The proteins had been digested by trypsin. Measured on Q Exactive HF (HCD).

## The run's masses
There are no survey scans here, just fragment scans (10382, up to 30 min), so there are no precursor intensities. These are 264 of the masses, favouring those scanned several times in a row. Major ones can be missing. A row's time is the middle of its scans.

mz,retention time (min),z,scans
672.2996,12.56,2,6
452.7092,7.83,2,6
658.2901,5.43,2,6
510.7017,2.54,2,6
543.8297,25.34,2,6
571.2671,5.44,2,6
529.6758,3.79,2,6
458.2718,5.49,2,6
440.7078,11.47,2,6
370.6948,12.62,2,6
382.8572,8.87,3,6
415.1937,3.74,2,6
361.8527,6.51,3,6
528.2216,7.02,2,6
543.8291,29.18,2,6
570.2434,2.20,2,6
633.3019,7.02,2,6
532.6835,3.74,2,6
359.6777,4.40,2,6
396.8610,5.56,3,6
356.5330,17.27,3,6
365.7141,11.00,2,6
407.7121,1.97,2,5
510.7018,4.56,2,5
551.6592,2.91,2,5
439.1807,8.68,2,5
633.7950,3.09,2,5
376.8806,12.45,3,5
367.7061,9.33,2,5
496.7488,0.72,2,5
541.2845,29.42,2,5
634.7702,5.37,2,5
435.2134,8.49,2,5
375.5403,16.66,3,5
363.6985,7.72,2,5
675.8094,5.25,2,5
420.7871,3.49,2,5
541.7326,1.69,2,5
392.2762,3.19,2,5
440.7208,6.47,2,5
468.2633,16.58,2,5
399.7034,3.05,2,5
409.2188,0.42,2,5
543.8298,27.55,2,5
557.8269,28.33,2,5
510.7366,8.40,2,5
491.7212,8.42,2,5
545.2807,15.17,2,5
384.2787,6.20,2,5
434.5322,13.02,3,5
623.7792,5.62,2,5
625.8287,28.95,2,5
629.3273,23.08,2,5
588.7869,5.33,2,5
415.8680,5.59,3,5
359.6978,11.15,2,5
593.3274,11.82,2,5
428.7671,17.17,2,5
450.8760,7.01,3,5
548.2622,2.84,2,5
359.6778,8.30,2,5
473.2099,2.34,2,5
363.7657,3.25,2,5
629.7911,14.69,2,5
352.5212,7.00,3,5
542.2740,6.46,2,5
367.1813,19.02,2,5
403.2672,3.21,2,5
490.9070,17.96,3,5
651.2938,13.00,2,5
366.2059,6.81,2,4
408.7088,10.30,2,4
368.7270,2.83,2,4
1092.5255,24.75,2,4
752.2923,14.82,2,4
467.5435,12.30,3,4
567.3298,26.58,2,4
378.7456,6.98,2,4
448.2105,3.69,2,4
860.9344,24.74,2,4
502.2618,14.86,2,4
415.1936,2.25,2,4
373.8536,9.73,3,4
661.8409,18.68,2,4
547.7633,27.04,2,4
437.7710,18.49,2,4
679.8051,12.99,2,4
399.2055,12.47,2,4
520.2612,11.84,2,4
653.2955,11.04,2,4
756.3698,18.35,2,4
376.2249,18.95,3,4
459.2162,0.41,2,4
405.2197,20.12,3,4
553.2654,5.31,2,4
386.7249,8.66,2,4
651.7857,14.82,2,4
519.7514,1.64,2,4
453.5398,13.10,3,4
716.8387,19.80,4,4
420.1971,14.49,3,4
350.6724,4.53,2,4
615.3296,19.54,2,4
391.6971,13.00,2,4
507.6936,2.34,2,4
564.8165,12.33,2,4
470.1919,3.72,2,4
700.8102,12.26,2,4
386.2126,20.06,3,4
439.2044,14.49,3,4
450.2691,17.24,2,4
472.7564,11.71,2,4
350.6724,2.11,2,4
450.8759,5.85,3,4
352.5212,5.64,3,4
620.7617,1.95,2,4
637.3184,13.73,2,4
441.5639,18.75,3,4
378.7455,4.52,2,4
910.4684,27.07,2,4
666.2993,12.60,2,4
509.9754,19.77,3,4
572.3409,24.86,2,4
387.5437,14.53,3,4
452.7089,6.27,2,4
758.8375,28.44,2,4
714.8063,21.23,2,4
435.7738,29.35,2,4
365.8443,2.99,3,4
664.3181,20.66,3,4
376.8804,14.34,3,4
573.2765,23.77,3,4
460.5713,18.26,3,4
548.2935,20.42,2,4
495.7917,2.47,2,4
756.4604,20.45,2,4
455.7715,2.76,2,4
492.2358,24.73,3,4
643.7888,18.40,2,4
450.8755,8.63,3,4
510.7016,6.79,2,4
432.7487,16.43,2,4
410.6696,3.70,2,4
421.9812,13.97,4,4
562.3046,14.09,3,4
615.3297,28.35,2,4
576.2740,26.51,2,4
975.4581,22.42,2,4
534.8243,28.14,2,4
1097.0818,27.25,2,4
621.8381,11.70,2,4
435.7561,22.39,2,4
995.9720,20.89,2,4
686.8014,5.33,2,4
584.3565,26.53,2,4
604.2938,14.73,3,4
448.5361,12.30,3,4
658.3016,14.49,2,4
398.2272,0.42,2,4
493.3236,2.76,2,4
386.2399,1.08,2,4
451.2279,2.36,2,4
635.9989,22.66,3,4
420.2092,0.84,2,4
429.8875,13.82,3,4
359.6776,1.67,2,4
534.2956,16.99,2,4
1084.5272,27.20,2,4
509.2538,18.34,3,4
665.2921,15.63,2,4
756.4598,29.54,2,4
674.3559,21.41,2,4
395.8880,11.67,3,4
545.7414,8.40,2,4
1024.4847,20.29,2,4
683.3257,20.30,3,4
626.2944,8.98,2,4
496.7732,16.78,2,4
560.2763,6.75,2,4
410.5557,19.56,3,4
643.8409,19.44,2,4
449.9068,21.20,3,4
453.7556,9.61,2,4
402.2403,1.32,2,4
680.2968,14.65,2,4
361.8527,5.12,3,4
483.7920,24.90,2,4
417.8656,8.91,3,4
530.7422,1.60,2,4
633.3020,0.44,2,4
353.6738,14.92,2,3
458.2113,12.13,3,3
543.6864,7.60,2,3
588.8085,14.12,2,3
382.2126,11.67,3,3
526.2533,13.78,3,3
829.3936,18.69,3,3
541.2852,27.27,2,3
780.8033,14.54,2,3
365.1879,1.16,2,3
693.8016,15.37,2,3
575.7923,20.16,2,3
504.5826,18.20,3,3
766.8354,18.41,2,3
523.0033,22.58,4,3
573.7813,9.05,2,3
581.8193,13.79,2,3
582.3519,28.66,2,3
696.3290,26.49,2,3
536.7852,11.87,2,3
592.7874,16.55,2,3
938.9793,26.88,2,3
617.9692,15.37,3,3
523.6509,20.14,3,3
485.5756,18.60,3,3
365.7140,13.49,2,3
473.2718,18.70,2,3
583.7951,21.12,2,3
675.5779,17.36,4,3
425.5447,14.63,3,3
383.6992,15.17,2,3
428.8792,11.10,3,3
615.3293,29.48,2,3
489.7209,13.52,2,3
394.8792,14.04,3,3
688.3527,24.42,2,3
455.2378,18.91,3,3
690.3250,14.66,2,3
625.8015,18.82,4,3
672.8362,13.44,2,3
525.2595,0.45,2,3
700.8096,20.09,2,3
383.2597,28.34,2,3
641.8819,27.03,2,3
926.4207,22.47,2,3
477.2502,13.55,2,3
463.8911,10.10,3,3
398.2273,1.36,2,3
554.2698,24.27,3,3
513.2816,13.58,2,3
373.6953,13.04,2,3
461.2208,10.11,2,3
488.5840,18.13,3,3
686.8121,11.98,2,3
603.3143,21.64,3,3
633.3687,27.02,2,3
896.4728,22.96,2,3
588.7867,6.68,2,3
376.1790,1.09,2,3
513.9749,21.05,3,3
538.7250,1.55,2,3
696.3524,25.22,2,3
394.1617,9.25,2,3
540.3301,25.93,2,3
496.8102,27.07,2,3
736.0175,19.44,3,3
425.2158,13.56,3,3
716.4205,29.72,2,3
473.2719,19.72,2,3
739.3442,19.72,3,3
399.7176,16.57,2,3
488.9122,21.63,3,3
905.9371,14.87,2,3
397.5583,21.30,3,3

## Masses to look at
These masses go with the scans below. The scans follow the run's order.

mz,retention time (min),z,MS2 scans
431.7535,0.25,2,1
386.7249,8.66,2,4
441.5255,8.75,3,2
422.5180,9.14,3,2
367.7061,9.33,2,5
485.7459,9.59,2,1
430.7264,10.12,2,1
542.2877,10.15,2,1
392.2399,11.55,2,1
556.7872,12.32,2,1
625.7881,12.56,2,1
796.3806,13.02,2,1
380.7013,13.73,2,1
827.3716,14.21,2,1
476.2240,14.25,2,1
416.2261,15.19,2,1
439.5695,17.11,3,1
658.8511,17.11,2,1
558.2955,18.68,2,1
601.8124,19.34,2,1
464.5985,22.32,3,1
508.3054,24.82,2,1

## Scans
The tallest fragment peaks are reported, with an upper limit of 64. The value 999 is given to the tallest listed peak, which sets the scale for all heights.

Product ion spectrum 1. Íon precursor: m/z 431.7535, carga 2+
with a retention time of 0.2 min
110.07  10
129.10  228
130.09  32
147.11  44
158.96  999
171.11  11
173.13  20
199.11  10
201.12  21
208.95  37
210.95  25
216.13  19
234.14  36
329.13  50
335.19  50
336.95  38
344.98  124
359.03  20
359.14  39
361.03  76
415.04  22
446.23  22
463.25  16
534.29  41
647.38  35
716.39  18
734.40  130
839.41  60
Interpreted peaks: 147.11 y1 +K, 234.14 y2 +S, 335.19 y3 +T, 463.25 y4 +Q, 534.29 y5 +A, 647.38 y6 +L, 734.40 y7 +S, 216.13 b2 +KS, 716.39 b7, 129.10 y1-H2O, 130.09 y1-NH3, 446.23 y4-NH3, 199.11 b2-NH3
First choice: KSLAQTSK [secure]

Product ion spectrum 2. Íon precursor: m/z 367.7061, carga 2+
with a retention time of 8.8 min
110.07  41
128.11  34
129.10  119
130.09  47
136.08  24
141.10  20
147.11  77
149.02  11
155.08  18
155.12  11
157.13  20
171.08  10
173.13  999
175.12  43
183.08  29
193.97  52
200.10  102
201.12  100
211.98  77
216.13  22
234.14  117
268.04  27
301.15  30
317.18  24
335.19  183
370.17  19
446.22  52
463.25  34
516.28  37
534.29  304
Compared with scan 1, the neutral mass is about 128.09 Da lighter. The peaks in common include scan 1's y1, y2, y3, y4 and y5.
Interpreted peaks: 147.11 y1 +K, 234.14 y2 +S, 335.19 y3 +T, 463.25 y4 +Q, 534.29 y5 +A, 201.12 b2 +SL, 129.10 y1-H2O, 130.09 y1-NH3, 216.13 y2-H2O, 317.18 y3-H2O, 446.22 y4-NH3, 516.28 y5-H2O, 173.13 a2, 200.10 internal AQ, 301.15 internal AQT
First choice: SLAQTSK [secure]

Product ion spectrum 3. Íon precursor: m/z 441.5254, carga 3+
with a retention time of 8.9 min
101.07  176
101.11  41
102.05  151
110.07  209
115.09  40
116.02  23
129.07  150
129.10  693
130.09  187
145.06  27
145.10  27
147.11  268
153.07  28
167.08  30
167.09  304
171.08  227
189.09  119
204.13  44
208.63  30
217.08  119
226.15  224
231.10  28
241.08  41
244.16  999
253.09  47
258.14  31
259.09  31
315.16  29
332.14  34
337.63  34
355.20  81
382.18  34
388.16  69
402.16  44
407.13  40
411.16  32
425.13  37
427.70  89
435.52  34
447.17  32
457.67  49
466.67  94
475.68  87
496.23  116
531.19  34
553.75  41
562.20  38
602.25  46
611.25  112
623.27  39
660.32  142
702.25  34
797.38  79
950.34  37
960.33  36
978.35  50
Interpreted peaks: 147.11 y1 +K, 244.16 y2 +P, 660.32 y6, 427.70 y7^2+ +H(cam), 496.23 y8^2+ +H, 553.75 y9^2+ +D, 217.08 b2 +TD, 411.16 b7^2+, 950.34 b8 +E, 475.68 b8^2+, 129.10 y1-H2O, 130.09 y1-NH3, 226.15 y2-H2O, 355.20 y3-H2O, 602.25 y10-H2O^2+, 702.25 b6-H2O, 402.16 b7-H2O^2+, 466.67 b8-H2O^2+, 531.19 b9-H2O^2+, 189.09 a2, 435.52 parent-H2O^3+, 231.10 internal TE, 241.08 internal EE-H2O, 253.09 internal DH, 259.09 internal EE, 447.17 internal DHH(cam), 562.20 internal DDHH(cam), 101.11 K immonium, 102.05 E immonium, 110.07 H immonium
First choice: TDDHH(cam)GTEEPK [uncertain]; alternatively TDDH(cam)HGTEEPK [outside chance]

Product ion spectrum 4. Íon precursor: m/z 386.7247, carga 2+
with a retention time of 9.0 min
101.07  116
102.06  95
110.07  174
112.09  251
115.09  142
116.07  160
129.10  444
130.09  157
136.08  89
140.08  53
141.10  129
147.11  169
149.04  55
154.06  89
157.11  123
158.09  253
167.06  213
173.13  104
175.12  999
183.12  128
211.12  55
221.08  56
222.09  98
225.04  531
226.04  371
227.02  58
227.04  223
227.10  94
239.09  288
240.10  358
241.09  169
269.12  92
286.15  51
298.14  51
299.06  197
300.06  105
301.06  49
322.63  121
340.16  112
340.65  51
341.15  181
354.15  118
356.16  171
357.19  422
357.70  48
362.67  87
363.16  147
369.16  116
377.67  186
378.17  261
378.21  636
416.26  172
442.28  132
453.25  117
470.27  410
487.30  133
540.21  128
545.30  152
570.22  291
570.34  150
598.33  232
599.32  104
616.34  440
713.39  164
Interpreted peaks: 175.12 y1 +R, 416.26 y4 +LGA, 545.30 y5 +E, 357.19 b3 +ARE, 470.27 b4 +L, 598.33 b6 +GA, 157.11 y1-H2O, 158.09 y1-NH3, 286.15 y3-NH3, 211.12 b2-NH3, 340.16 b3-NH3, 453.25 b4-NH3, 442.28 a4, 570.34 a6, 378.21 parent-NH3^2+, 102.06 E immonium, 112.09 R-NH3 immonium
First choice: ARELGAR [favoured]; alternatively RAELGAR [outside chance]

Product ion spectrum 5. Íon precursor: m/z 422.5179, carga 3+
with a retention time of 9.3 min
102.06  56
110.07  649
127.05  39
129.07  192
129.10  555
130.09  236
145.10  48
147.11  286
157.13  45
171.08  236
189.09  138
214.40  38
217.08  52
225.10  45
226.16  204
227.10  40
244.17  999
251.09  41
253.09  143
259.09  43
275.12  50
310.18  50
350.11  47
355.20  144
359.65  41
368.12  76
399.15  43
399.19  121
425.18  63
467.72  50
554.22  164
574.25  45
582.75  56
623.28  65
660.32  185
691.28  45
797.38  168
Interpreted peaks: 147.11 y1 +K, 244.17 y2 +P, 660.32 y6, 797.38 y7 +H, 399.19 y7^2+, 467.72 y8^2+ +H, 582.75 y10^2+ +DD, 217.08 b2 +TD, 129.10 y1-H2O, 130.09 y1-NH3, 226.16 y2-H2O, 355.20 y3-H2O, 189.09 a2, 225.10 internal DH-CO, 227.10 internal EP, 253.09 internal DH, 259.09 internal EE, 275.12 internal HH, 368.12 internal DDH, 425.18 internal HGTE, 102.06 E immonium, 110.07 H immonium
First choice: TDDHHGTEEPK [secure]

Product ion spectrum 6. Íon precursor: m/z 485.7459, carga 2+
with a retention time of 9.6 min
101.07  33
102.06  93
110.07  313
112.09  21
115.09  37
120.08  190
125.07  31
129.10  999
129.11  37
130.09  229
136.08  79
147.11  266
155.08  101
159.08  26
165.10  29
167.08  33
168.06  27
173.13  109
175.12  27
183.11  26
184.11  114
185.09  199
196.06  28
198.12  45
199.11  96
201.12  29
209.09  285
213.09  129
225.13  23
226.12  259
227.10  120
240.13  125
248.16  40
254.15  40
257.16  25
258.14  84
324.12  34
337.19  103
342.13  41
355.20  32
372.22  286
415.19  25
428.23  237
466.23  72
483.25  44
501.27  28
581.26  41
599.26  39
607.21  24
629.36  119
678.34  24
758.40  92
Interpreted peaks: 147.11 y1 +K, 372.22 y3 +PQ, 501.27 y4 +E, 629.36 y5 +K, 758.40 y6 +E, 428.23 y7^2+ +P, 213.09 b2 +DP, 342.13 b3 +E, 599.26 b5 +KE, 129.10 y1-H2O, 130.09 y1-NH3, 257.16 y2-H2O, 258.14 y2-NH3, 355.20 y3-NH3, 483.25 y4-H2O, 324.12 b3-H2O, 227.10 b4-NH3^2+, 581.26 b5-H2O, 185.09 a2, 101.07 Q immonium, 102.06 E immonium
First choice: DPEKEPQK [secure]

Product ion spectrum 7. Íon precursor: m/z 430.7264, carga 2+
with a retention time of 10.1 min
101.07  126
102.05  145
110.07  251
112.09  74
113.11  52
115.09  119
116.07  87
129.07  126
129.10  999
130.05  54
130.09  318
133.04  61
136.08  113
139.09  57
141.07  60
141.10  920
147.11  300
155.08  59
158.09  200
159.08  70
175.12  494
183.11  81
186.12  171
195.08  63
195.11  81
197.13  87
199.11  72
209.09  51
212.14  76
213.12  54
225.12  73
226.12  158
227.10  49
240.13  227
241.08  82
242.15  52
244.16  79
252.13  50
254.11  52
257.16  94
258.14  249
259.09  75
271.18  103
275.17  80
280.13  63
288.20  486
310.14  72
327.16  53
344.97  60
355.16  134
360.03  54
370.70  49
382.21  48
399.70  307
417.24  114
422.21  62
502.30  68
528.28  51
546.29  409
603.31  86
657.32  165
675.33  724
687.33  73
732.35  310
Interpreted peaks: 175.12 y1 +R, 288.20 y2 +L, 417.24 y3 +E, 546.29 y4 +E, 675.33 y5 +E, 732.35 y6 +G, 186.12 b2 +KG, 158.09 y1-NH3, 271.18 y2-NH3, 528.28 y4-H2O, 657.32 y5-H2O, 422.21 parent-NH3^2+, 102.05 E immonium, 112.09 R-NH3 immonium
First choice: KGEEELR [secure]

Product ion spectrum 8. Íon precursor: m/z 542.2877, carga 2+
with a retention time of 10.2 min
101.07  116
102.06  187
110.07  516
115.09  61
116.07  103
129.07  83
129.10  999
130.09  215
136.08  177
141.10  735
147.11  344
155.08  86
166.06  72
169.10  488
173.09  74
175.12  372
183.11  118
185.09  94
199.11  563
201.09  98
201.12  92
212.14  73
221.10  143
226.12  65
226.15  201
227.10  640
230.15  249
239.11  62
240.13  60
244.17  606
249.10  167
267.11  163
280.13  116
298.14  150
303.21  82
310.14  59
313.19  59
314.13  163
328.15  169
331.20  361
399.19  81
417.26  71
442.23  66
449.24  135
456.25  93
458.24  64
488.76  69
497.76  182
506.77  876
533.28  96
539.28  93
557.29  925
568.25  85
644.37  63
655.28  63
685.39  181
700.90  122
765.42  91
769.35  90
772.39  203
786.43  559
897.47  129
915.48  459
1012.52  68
Interpreted peaks: 147.11 y1 +K, 244.17 y2 +P, 557.29 y5 +SPE, 230.15 b2 +KT, 456.25 b4 +PE, 129.10 y1-H2O, 130.09 y1-NH3, 226.15 y2-H2O, 539.28 y5-H2O, 212.14 b2-H2O, 533.28 parent-H2O^2+, 102.06 E immonium
First choice: KTPEASPEPK [secure]

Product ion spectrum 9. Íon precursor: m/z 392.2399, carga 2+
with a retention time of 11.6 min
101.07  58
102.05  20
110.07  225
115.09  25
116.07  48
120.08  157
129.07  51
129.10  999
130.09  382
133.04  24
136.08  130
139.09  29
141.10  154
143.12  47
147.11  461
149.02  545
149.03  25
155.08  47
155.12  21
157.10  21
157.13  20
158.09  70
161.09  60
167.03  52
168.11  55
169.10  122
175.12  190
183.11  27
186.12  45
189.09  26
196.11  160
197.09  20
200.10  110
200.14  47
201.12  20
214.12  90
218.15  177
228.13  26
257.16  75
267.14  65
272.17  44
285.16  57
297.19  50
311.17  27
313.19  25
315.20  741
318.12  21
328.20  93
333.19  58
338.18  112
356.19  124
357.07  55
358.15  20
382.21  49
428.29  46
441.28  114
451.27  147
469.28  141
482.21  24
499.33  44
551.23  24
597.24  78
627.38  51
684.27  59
Interpreted peaks: 147.11 y1 +K, 218.15 y2 +A, 315.20 y3 +P, 428.29 y4 +I, 499.33 y5 +A, 627.38 y7 +GA, 157.10 b1 +(fo)-K, 214.12 b2 +G, 285.16 b3 +A, 356.19 b4 +A, 469.28 b5 +I, 130.09 y1-NH3, 200.14 y2-H2O, 201.12 y2-NH3, 297.19 y3-H2O, 196.11 b2-H2O, 197.09 b2-NH3, 267.14 b3-H2O, 338.18 b4-H2O, 451.27 b5-H2O, 129.10 a1, 186.12 a2, 257.16 a3, 328.20 a4, 441.28 a5, 101.07 internal GA-CO, 129.07 internal GA, 141.10 internal PA-CO, 169.10 internal PA, 200.10 internal GAA, 313.19 internal GAAI
First choice: (fo)-KGAAIPAK [probable]

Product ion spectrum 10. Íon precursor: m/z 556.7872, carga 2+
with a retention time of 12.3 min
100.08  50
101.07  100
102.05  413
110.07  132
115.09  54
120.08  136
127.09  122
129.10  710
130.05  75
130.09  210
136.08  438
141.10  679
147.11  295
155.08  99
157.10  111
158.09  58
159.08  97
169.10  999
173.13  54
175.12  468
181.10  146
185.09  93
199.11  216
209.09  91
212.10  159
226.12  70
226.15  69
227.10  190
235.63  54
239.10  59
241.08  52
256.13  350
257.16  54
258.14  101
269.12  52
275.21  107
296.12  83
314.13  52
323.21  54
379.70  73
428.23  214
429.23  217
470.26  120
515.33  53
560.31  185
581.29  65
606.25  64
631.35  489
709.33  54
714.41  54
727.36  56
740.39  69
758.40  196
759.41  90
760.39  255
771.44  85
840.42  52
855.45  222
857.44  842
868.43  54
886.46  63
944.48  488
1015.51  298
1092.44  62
Interpreted peaks: 175.12 y1 +R, 560.31 y5, 631.35 y6 +A, 760.39 y7 +E, 857.44 y8 +P, 429.23 y8^2+, 944.48 y9 +S, 1015.51 y10 +A, 169.10 b2 +PA, 256.13 b3 +S, 158.09 y1-NH3, 840.42 y8-NH3, 141.10 a2, 157.10 internal SP-CO, 159.08 internal AS, 185.09 internal SP, 199.11 internal PE-CO, 209.09 internal PE-H2O, 227.10 internal PE, 296.12 internal SPE-H2O, 314.13 internal SPE, 102.05 E immonium
First choice: PASPEAGNTLR [secure]

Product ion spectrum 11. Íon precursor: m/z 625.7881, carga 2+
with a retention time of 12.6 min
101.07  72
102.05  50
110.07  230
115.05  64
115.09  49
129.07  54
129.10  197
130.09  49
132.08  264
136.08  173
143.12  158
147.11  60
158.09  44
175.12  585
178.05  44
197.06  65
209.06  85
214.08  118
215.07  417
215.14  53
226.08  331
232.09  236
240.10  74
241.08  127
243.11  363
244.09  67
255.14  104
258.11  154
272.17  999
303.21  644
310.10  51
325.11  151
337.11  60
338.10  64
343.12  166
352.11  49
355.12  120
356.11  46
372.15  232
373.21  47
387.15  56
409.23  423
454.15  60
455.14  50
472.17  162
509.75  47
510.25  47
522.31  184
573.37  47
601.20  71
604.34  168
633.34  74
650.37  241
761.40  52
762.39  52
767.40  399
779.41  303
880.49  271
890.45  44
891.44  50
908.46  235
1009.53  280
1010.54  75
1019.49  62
Interpreted peaks: 175.12 y1 +R, 272.17 y2 +P, 409.23 y3 +H, 522.31 y4 +I, 650.37 y5 +Q, 779.41 y6 +E, 908.46 y7 +E, 215.07 b2 +(fo)-AD, 343.12 b3 +Q, 472.17 b4 +E, 601.20 b5 +E, 158.09 y1-NH3, 255.14 y2-NH3, 633.34 y5-NH3, 761.40 y6-H2O, 762.39 y6-NH3, 890.45 y7-H2O, 891.44 y7-NH3, 1019.49 y8-NH3, 509.75 y8-H2O^2+, 510.25 y8-NH3^2+, 197.06 b2-H2O, 325.11 b3-H2O, 454.15 b4-H2O, 455.14 b4-NH3, 240.10 internal QE-H2O, 244.09 internal DQ, 258.11 internal QE, 387.15 internal QEE, 101.07 Q immonium, 102.05 E immonium, 110.07 H immonium
First choice: (fo)-ADQEEQIHPR [probable]

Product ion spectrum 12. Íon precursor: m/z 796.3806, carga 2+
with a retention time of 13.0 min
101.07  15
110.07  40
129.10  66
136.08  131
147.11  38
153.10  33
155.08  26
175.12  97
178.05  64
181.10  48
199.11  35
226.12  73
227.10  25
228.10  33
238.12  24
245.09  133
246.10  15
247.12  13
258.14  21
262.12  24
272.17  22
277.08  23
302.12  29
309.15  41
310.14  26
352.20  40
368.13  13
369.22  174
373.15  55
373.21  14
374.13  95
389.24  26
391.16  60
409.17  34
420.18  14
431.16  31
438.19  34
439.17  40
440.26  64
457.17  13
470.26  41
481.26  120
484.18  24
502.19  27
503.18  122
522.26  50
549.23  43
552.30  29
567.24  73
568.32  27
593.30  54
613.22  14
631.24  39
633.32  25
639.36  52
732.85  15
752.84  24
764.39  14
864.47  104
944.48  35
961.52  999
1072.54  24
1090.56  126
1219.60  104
Interpreted peaks: 175.12 y1 +R, 272.17 y2 +P, 369.22 y3 +P, 440.26 y4 +A, 568.32 y5 +Q, 639.36 y6 +A, 864.47 y8 +PQ, 961.52 y9 +P, 481.26 y9^2+, 1090.56 y10 +E, 1219.60 y11 +E, 226.12 b3 +AGP, 373.15 b4 +M(ox), 502.19 b5 +E, 631.24 b6 +E, 352.20 y3-NH3, 309.15 b4-CH4SO, 438.19 b5-CH4SO, 484.18 b5-H2O, 567.24 b6-CH4SO, 613.22 b6-H2O, 101.07 a2, 155.08 internal GP, 199.11 internal EP-CO, 227.10 internal EP, 245.09 internal PM(ox), 277.08 internal M(ox)E, 302.12 internal GPM(ox), 374.13 internal PM(ox)E, 431.16 internal GPM(ox)E, 503.18 internal PM(ox)EE, 522.26 internal PPQAQ, 593.30 internal PPQAQA
First choice: AGPM(ox)EEPPQAQAPPR [secure]

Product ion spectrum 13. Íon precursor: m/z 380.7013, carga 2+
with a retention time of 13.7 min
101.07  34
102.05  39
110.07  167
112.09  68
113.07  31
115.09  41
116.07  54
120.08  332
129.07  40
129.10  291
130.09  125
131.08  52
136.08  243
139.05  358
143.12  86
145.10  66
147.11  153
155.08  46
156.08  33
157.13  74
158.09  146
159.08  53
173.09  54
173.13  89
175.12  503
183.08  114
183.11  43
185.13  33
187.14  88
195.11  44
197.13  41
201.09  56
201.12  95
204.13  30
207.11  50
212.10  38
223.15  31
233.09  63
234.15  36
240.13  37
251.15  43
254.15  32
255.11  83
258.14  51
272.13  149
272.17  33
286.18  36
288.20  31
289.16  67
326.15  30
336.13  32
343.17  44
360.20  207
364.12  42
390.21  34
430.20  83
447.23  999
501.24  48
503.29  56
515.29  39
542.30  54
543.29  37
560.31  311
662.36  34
Interpreted peaks: 175.12 y1 +R, 289.16 y2 +N, 360.20 y3 +A, 447.23 y4 +S, 560.31 y5 +L, 201.09 b2 +(fo)-TA, 158.09 y1-NH3, 272.13 y2-NH3, 343.17 y3-NH3, 430.20 y4-NH3, 542.30 y5-H2O, 543.29 y5-NH3, 183.08 b2-H2O, 102.05 a1, 173.09 a2, 286.18 a3, 131.08 internal SA-CO, 157.13 internal AL-CO, 159.08 internal SA, 173.13 internal LS-CO, 183.11 internal LS-H2O, 185.13 internal AL, 201.12 internal LS, 112.09 R-NH3 immonium
First choice: (fo)-TALSANR [probable]; alternatively T(fo)ALSANR [outside chance]

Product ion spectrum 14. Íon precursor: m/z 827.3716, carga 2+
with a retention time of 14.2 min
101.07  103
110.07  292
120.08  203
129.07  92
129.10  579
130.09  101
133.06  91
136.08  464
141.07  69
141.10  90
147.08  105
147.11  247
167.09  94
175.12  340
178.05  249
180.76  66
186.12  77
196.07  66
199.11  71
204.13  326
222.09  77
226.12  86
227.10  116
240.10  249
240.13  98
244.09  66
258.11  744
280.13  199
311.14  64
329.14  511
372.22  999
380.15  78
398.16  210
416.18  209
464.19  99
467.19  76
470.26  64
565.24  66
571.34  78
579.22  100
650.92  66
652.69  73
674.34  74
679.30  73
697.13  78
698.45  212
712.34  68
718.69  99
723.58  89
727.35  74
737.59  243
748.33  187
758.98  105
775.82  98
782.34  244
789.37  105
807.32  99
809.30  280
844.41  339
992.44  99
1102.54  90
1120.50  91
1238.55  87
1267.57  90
Interpreted peaks: 147.11 y1 +K, 204.13 y2 +G, 372.22 y4 +PA, 674.34 y7 +SSQ, 789.37 y8 +D, 1238.55 y12, 258.11 b2 +(fo)-TQ, 329.14 b3 +A, 416.18 b4 +S, 129.10 y1-H2O, 130.09 y1-NH3, 186.12 y2-H2O, 240.10 b2-H2O, 311.14 b3-H2O, 398.16 b4-H2O, 226.12 internal PAG, 101.07 Q immonium, 120.08 F immonium
First choice: (fo)-TQASSSFQDSSQPAGK [probable]

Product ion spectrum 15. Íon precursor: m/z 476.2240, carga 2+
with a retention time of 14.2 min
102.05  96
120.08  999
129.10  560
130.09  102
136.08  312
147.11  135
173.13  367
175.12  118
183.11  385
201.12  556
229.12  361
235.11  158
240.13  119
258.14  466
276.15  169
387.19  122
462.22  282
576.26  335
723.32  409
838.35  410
Interpreted peaks: 147.11 y1 +K, 276.15 y2 +E, 462.22 y4 +GE, 576.26 y5 +N, 723.32 y6 +F, 838.35 y7 +D, 229.12 b2 +ID, 129.10 y1-H2O, 130.09 y1-NH3, 258.14 y2-H2O, 387.19 y3-H2O, 201.12 a2, 102.05 E immonium, 120.08 F immonium
First choice: IDFNGEEK [secure]

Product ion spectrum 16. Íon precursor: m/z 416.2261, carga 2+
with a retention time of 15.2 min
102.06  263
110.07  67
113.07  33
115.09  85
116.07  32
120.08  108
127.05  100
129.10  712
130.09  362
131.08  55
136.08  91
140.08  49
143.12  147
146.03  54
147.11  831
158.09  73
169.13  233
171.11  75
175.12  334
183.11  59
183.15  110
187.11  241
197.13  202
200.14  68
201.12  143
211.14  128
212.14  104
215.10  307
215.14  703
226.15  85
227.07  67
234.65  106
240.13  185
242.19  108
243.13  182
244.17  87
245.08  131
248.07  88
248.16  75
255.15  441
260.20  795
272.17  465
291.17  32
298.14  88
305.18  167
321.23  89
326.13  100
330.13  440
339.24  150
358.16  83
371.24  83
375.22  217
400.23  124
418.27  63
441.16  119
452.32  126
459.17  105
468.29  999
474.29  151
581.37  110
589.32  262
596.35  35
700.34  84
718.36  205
Interpreted peaks: 147.11 y1 +K, 260.20 y2 +L, 375.22 y3 +D, 474.29 y4 +V, 589.32 y5 +D, 718.36 y6 +E, 243.13 b2 +LE, 358.16 b3 +D, 129.10 y1-H2O, 130.09 y1-NH3, 242.19 y2-H2O, 700.34 y6-H2O, 215.14 a2, 330.13 internal DVD, 459.17 internal EDVD, 102.06 E immonium
First choice: LEDVDLK [secure]

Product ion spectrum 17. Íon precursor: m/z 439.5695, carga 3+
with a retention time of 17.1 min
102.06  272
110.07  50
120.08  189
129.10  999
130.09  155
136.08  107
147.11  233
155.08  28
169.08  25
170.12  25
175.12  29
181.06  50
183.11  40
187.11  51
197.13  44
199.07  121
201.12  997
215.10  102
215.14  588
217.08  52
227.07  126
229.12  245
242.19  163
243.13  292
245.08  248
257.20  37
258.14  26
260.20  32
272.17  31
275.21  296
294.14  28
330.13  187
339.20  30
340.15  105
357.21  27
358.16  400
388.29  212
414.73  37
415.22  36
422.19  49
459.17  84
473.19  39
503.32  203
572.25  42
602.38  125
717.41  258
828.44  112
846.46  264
Compared with scan 16, this peptide measures about 485.25 Da heavier. The peaks in common include scan 16's b2, b3 and y1.
Interpreted peaks: 147.11 y1 +K, 275.21 y2 +K, 388.29 y3 +L, 503.32 y4 +D, 602.38 y5 +V, 717.41 y6 +D, 846.46 y7 +E, 243.13 b2 +LE, 358.16 b3 +D, 129.10 y1-H2O, 130.09 y1-NH3, 257.20 y2-H2O, 828.44 y7-H2O, 414.73 y7-H2O^2+, 415.22 y7-NH3^2+, 340.15 b3-H2O, 215.14 a2, 187.11 internal DV-CO, 201.12 internal DL-CO, 215.10 internal DV, 217.08 internal ED-CO, 227.07 internal ED-H2O, 229.12 internal DL, 242.19 internal LK, 245.08 internal ED, 330.13 internal DVD, 357.21 internal DLK, 459.17 internal EDVD, 473.19 internal DLED, 102.06 E immonium
First choice: LEDLEDVDLKK [secure]

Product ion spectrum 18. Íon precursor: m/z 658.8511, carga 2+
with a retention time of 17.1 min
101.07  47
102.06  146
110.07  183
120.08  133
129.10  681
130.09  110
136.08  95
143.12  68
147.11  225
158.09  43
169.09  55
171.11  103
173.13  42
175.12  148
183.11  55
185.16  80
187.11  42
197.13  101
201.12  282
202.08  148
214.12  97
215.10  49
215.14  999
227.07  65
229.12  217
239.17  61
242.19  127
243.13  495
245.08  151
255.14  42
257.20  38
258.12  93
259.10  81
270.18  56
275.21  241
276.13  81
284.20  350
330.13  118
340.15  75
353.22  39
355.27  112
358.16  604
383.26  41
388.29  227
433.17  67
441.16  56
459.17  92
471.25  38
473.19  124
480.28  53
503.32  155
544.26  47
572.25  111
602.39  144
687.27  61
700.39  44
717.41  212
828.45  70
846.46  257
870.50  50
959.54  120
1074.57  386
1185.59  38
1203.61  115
Same neutral mass as scan 17, in a different charge state and at about the same time. Recurring here: that scan's b3, y1, y2, y3, y4, y5, y6 and y7.
Interpreted peaks: 147.11 y1 +K, 275.21 y2 +K, 388.29 y3 +L, 503.32 y4 +D, 602.39 y5 +V, 717.41 y6 +D, 846.46 y7 +E, 959.54 y8 +L, 1074.57 y9 +D, 1203.61 y10 +E, 243.13 b2 +LE, 358.16 b3 +D, 129.10 y1-H2O, 130.09 y1-NH3, 257.20 y2-H2O, 700.39 y6-NH3, 828.45 y7-H2O, 1185.59 y10-H2O, 340.15 b3-H2O, 215.14 a2, 187.11 internal DV-CO, 201.12 internal DL-CO, 215.10 internal DV, 227.07 internal ED-H2O, 229.12 internal DL, 242.19 internal LK, 245.08 internal ED, 330.13 internal DVD, 459.17 internal EDVD, 473.19 internal DLED, 102.06 E immonium
First choice: LEDLEDVDLKK [secure]

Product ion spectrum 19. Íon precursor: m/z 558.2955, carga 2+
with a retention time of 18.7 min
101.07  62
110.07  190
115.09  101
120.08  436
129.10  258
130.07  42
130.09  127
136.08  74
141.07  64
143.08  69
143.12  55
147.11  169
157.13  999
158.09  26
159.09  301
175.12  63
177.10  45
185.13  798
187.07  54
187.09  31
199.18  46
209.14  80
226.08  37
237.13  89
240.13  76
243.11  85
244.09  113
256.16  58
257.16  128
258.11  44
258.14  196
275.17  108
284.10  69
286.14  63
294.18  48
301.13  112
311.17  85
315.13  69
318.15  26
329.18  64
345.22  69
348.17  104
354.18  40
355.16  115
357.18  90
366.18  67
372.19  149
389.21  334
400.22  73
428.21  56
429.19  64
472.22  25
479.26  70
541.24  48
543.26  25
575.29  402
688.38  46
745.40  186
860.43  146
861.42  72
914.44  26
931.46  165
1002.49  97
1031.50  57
Interpreted peaks: 147.11 y1 +K, 275.17 y2 +Q, 389.21 y3 +N, 575.29 y4 +W, 688.38 y5 +I, 745.40 y6 +G, 860.43 y7 +D, 931.46 y8 +A, 1002.49 y9 +A, 185.13 b2 +LA, 256.16 b3 +A, 428.21 b5 +DG, 129.10 y1-H2O, 130.09 y1-NH3, 257.16 y2-H2O, 258.14 y2-NH3, 372.19 y3-NH3, 914.44 y8-NH3, 157.13 a2, 115.09 internal AA-CO, 143.08 internal AA, 187.07 internal AD, 243.11 internal NQ, 244.09 internal ADG, 258.11 internal AAD, 301.13 internal WN, 315.13 internal AADG, 357.18 internal ADGI, 429.19 internal WNQ, 101.07 Q immonium, 159.09 W immonium
First choice: LAADGIWNQK [probable]

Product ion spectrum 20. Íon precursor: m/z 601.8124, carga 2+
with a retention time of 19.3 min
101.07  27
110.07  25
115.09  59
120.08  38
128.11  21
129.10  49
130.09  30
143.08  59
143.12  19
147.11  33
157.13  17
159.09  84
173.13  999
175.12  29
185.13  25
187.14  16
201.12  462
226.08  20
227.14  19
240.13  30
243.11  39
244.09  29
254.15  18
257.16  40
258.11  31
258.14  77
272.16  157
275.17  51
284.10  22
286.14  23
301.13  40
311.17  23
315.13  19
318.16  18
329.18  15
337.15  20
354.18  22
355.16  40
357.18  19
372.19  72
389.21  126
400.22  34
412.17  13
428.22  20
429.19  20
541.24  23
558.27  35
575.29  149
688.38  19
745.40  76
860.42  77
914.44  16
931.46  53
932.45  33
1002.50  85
Compared with scan 19, this peptide measures about 87.03 Da heavier. Shared peaks include scan 19's y2, y3, y4, y5, y6, y7, y8 and y9. Shifted by that mass: scan 19's b2 to 272.16 (b3 here).
Interpreted peaks: 147.11 y1 +K, 275.17 y2 +Q, 389.21 y3 +N, 575.29 y4 +W, 688.38 y5 +I, 745.40 y6 +G, 860.42 y7 +D, 931.46 y8 +A, 1002.50 y9 +A, 201.12 b2 +SL, 272.16 b3 +A, 129.10 y1-H2O, 130.09 y1-NH3, 257.16 y2-H2O, 258.14 y2-NH3, 372.19 y3-NH3, 558.27 y4-NH3, 914.44 y8-NH3, 254.15 b3-H2O, 173.13 a2, 115.09 internal AA-CO, 143.08 internal AA, 157.13 internal LA-CO, 185.13 internal LA, 243.11 internal NQ, 244.09 internal ADG, 258.11 internal AAD, 286.14 internal DGI, 301.13 internal WN, 315.13 internal AADG, 429.19 internal WNQ, 101.07 Q immonium, 159.09 W immonium
First choice: SLAADGIWNQK [probable]

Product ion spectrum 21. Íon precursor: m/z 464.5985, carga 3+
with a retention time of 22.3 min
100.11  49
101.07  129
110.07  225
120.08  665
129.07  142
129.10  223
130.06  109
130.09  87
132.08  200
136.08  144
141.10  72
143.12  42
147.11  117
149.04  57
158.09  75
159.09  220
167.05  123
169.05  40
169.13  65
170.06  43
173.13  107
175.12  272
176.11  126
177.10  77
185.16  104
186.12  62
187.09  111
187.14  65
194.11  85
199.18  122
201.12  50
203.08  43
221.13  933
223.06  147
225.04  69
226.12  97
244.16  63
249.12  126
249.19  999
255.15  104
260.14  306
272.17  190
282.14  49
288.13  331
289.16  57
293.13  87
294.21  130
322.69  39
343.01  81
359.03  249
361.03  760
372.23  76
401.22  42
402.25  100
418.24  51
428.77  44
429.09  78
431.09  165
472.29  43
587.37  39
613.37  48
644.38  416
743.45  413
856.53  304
Interpreted peaks: 175.12 y1 +R, 289.16 y2 +N, 402.25 y3 +I, 644.38 y5 +GK(cam), 322.69 y5^2+, 743.45 y6 +V, 372.23 y6^2+, 856.53 y7 +L, 428.77 y7^2+, 249.12 b2 +TF, 158.09 y1-NH3, 221.13 a2, 401.22 internal TWL, 120.08 F immonium, 159.09 W immonium
First choice: TFTWLVGK(cam)INR [favoured]

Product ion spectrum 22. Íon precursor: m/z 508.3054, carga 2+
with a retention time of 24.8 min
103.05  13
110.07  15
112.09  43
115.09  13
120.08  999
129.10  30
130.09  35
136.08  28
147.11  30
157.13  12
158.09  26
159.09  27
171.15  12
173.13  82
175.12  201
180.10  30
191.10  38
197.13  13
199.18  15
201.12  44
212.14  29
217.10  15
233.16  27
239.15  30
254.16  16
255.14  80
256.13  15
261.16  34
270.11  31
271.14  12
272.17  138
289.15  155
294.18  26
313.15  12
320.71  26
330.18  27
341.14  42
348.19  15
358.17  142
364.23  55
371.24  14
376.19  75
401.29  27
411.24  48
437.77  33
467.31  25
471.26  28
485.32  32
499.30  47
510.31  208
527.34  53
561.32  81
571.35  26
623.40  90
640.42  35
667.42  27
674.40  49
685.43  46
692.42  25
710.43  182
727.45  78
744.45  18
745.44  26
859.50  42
Interpreted peaks: 175.12 y1 +R, 272.17 y2 +P, 527.34 y4 +VR, 640.42 y5 +I, 320.71 y5^2+, 727.45 y6 +S, 364.23 y6^2+, 437.77 y7^2+ +F, 289.15 b2 +(fo)-LF, 376.19 b3 +S, 158.09 y1-NH3, 254.16 y2-H2O, 255.14 y2-NH3, 411.24 y3-NH3, 510.31 y4-NH3, 623.40 y5-NH3, 710.43 y6-NH3, 271.14 b2-H2O, 358.17 b3-H2O, 471.26 b4-H2O, 261.16 a2, 348.19 a3, 499.30 parent-H2O^2+, 173.13 internal SI-CO, 201.12 internal SI, 112.09 R-NH3 immonium, 120.08 F immonium
First choice: (fo)-LFSIVRPR [probable]

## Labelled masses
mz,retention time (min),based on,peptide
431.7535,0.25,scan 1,KSLAQTSK
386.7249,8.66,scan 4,ARELGAR (uncertain)
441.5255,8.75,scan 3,TDDHH(cam)GTEEPK (only a guess)
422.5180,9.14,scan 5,TDDHHGTEEPK
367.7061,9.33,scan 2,SLAQTSK
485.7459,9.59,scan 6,DPEKEPQK
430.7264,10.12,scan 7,KGEEELR
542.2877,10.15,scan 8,KTPEASPEPK
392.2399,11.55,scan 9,(fo)-KGAAIPAK
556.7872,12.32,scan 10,PASPEAGNTLR
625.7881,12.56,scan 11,(fo)-ADQEEQIHPR
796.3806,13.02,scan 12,AGPM(ox)EEPPQAQAPPR
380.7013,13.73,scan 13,(fo)-TALSANR (site uncertain)
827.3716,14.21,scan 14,(fo)-TQASSSFQDSSQPAGK
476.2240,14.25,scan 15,IDFNGEEK
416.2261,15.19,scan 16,LEDVDLK
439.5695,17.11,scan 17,LEDLEDVDLKK
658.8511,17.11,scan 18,LEDLEDVDLKK
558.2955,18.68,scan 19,LAADGIWNQK
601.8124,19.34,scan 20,SLAADGIWNQK
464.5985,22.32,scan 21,TFTWLVGK(cam)INR (uncertain)
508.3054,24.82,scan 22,(fo)-LFSIVRPR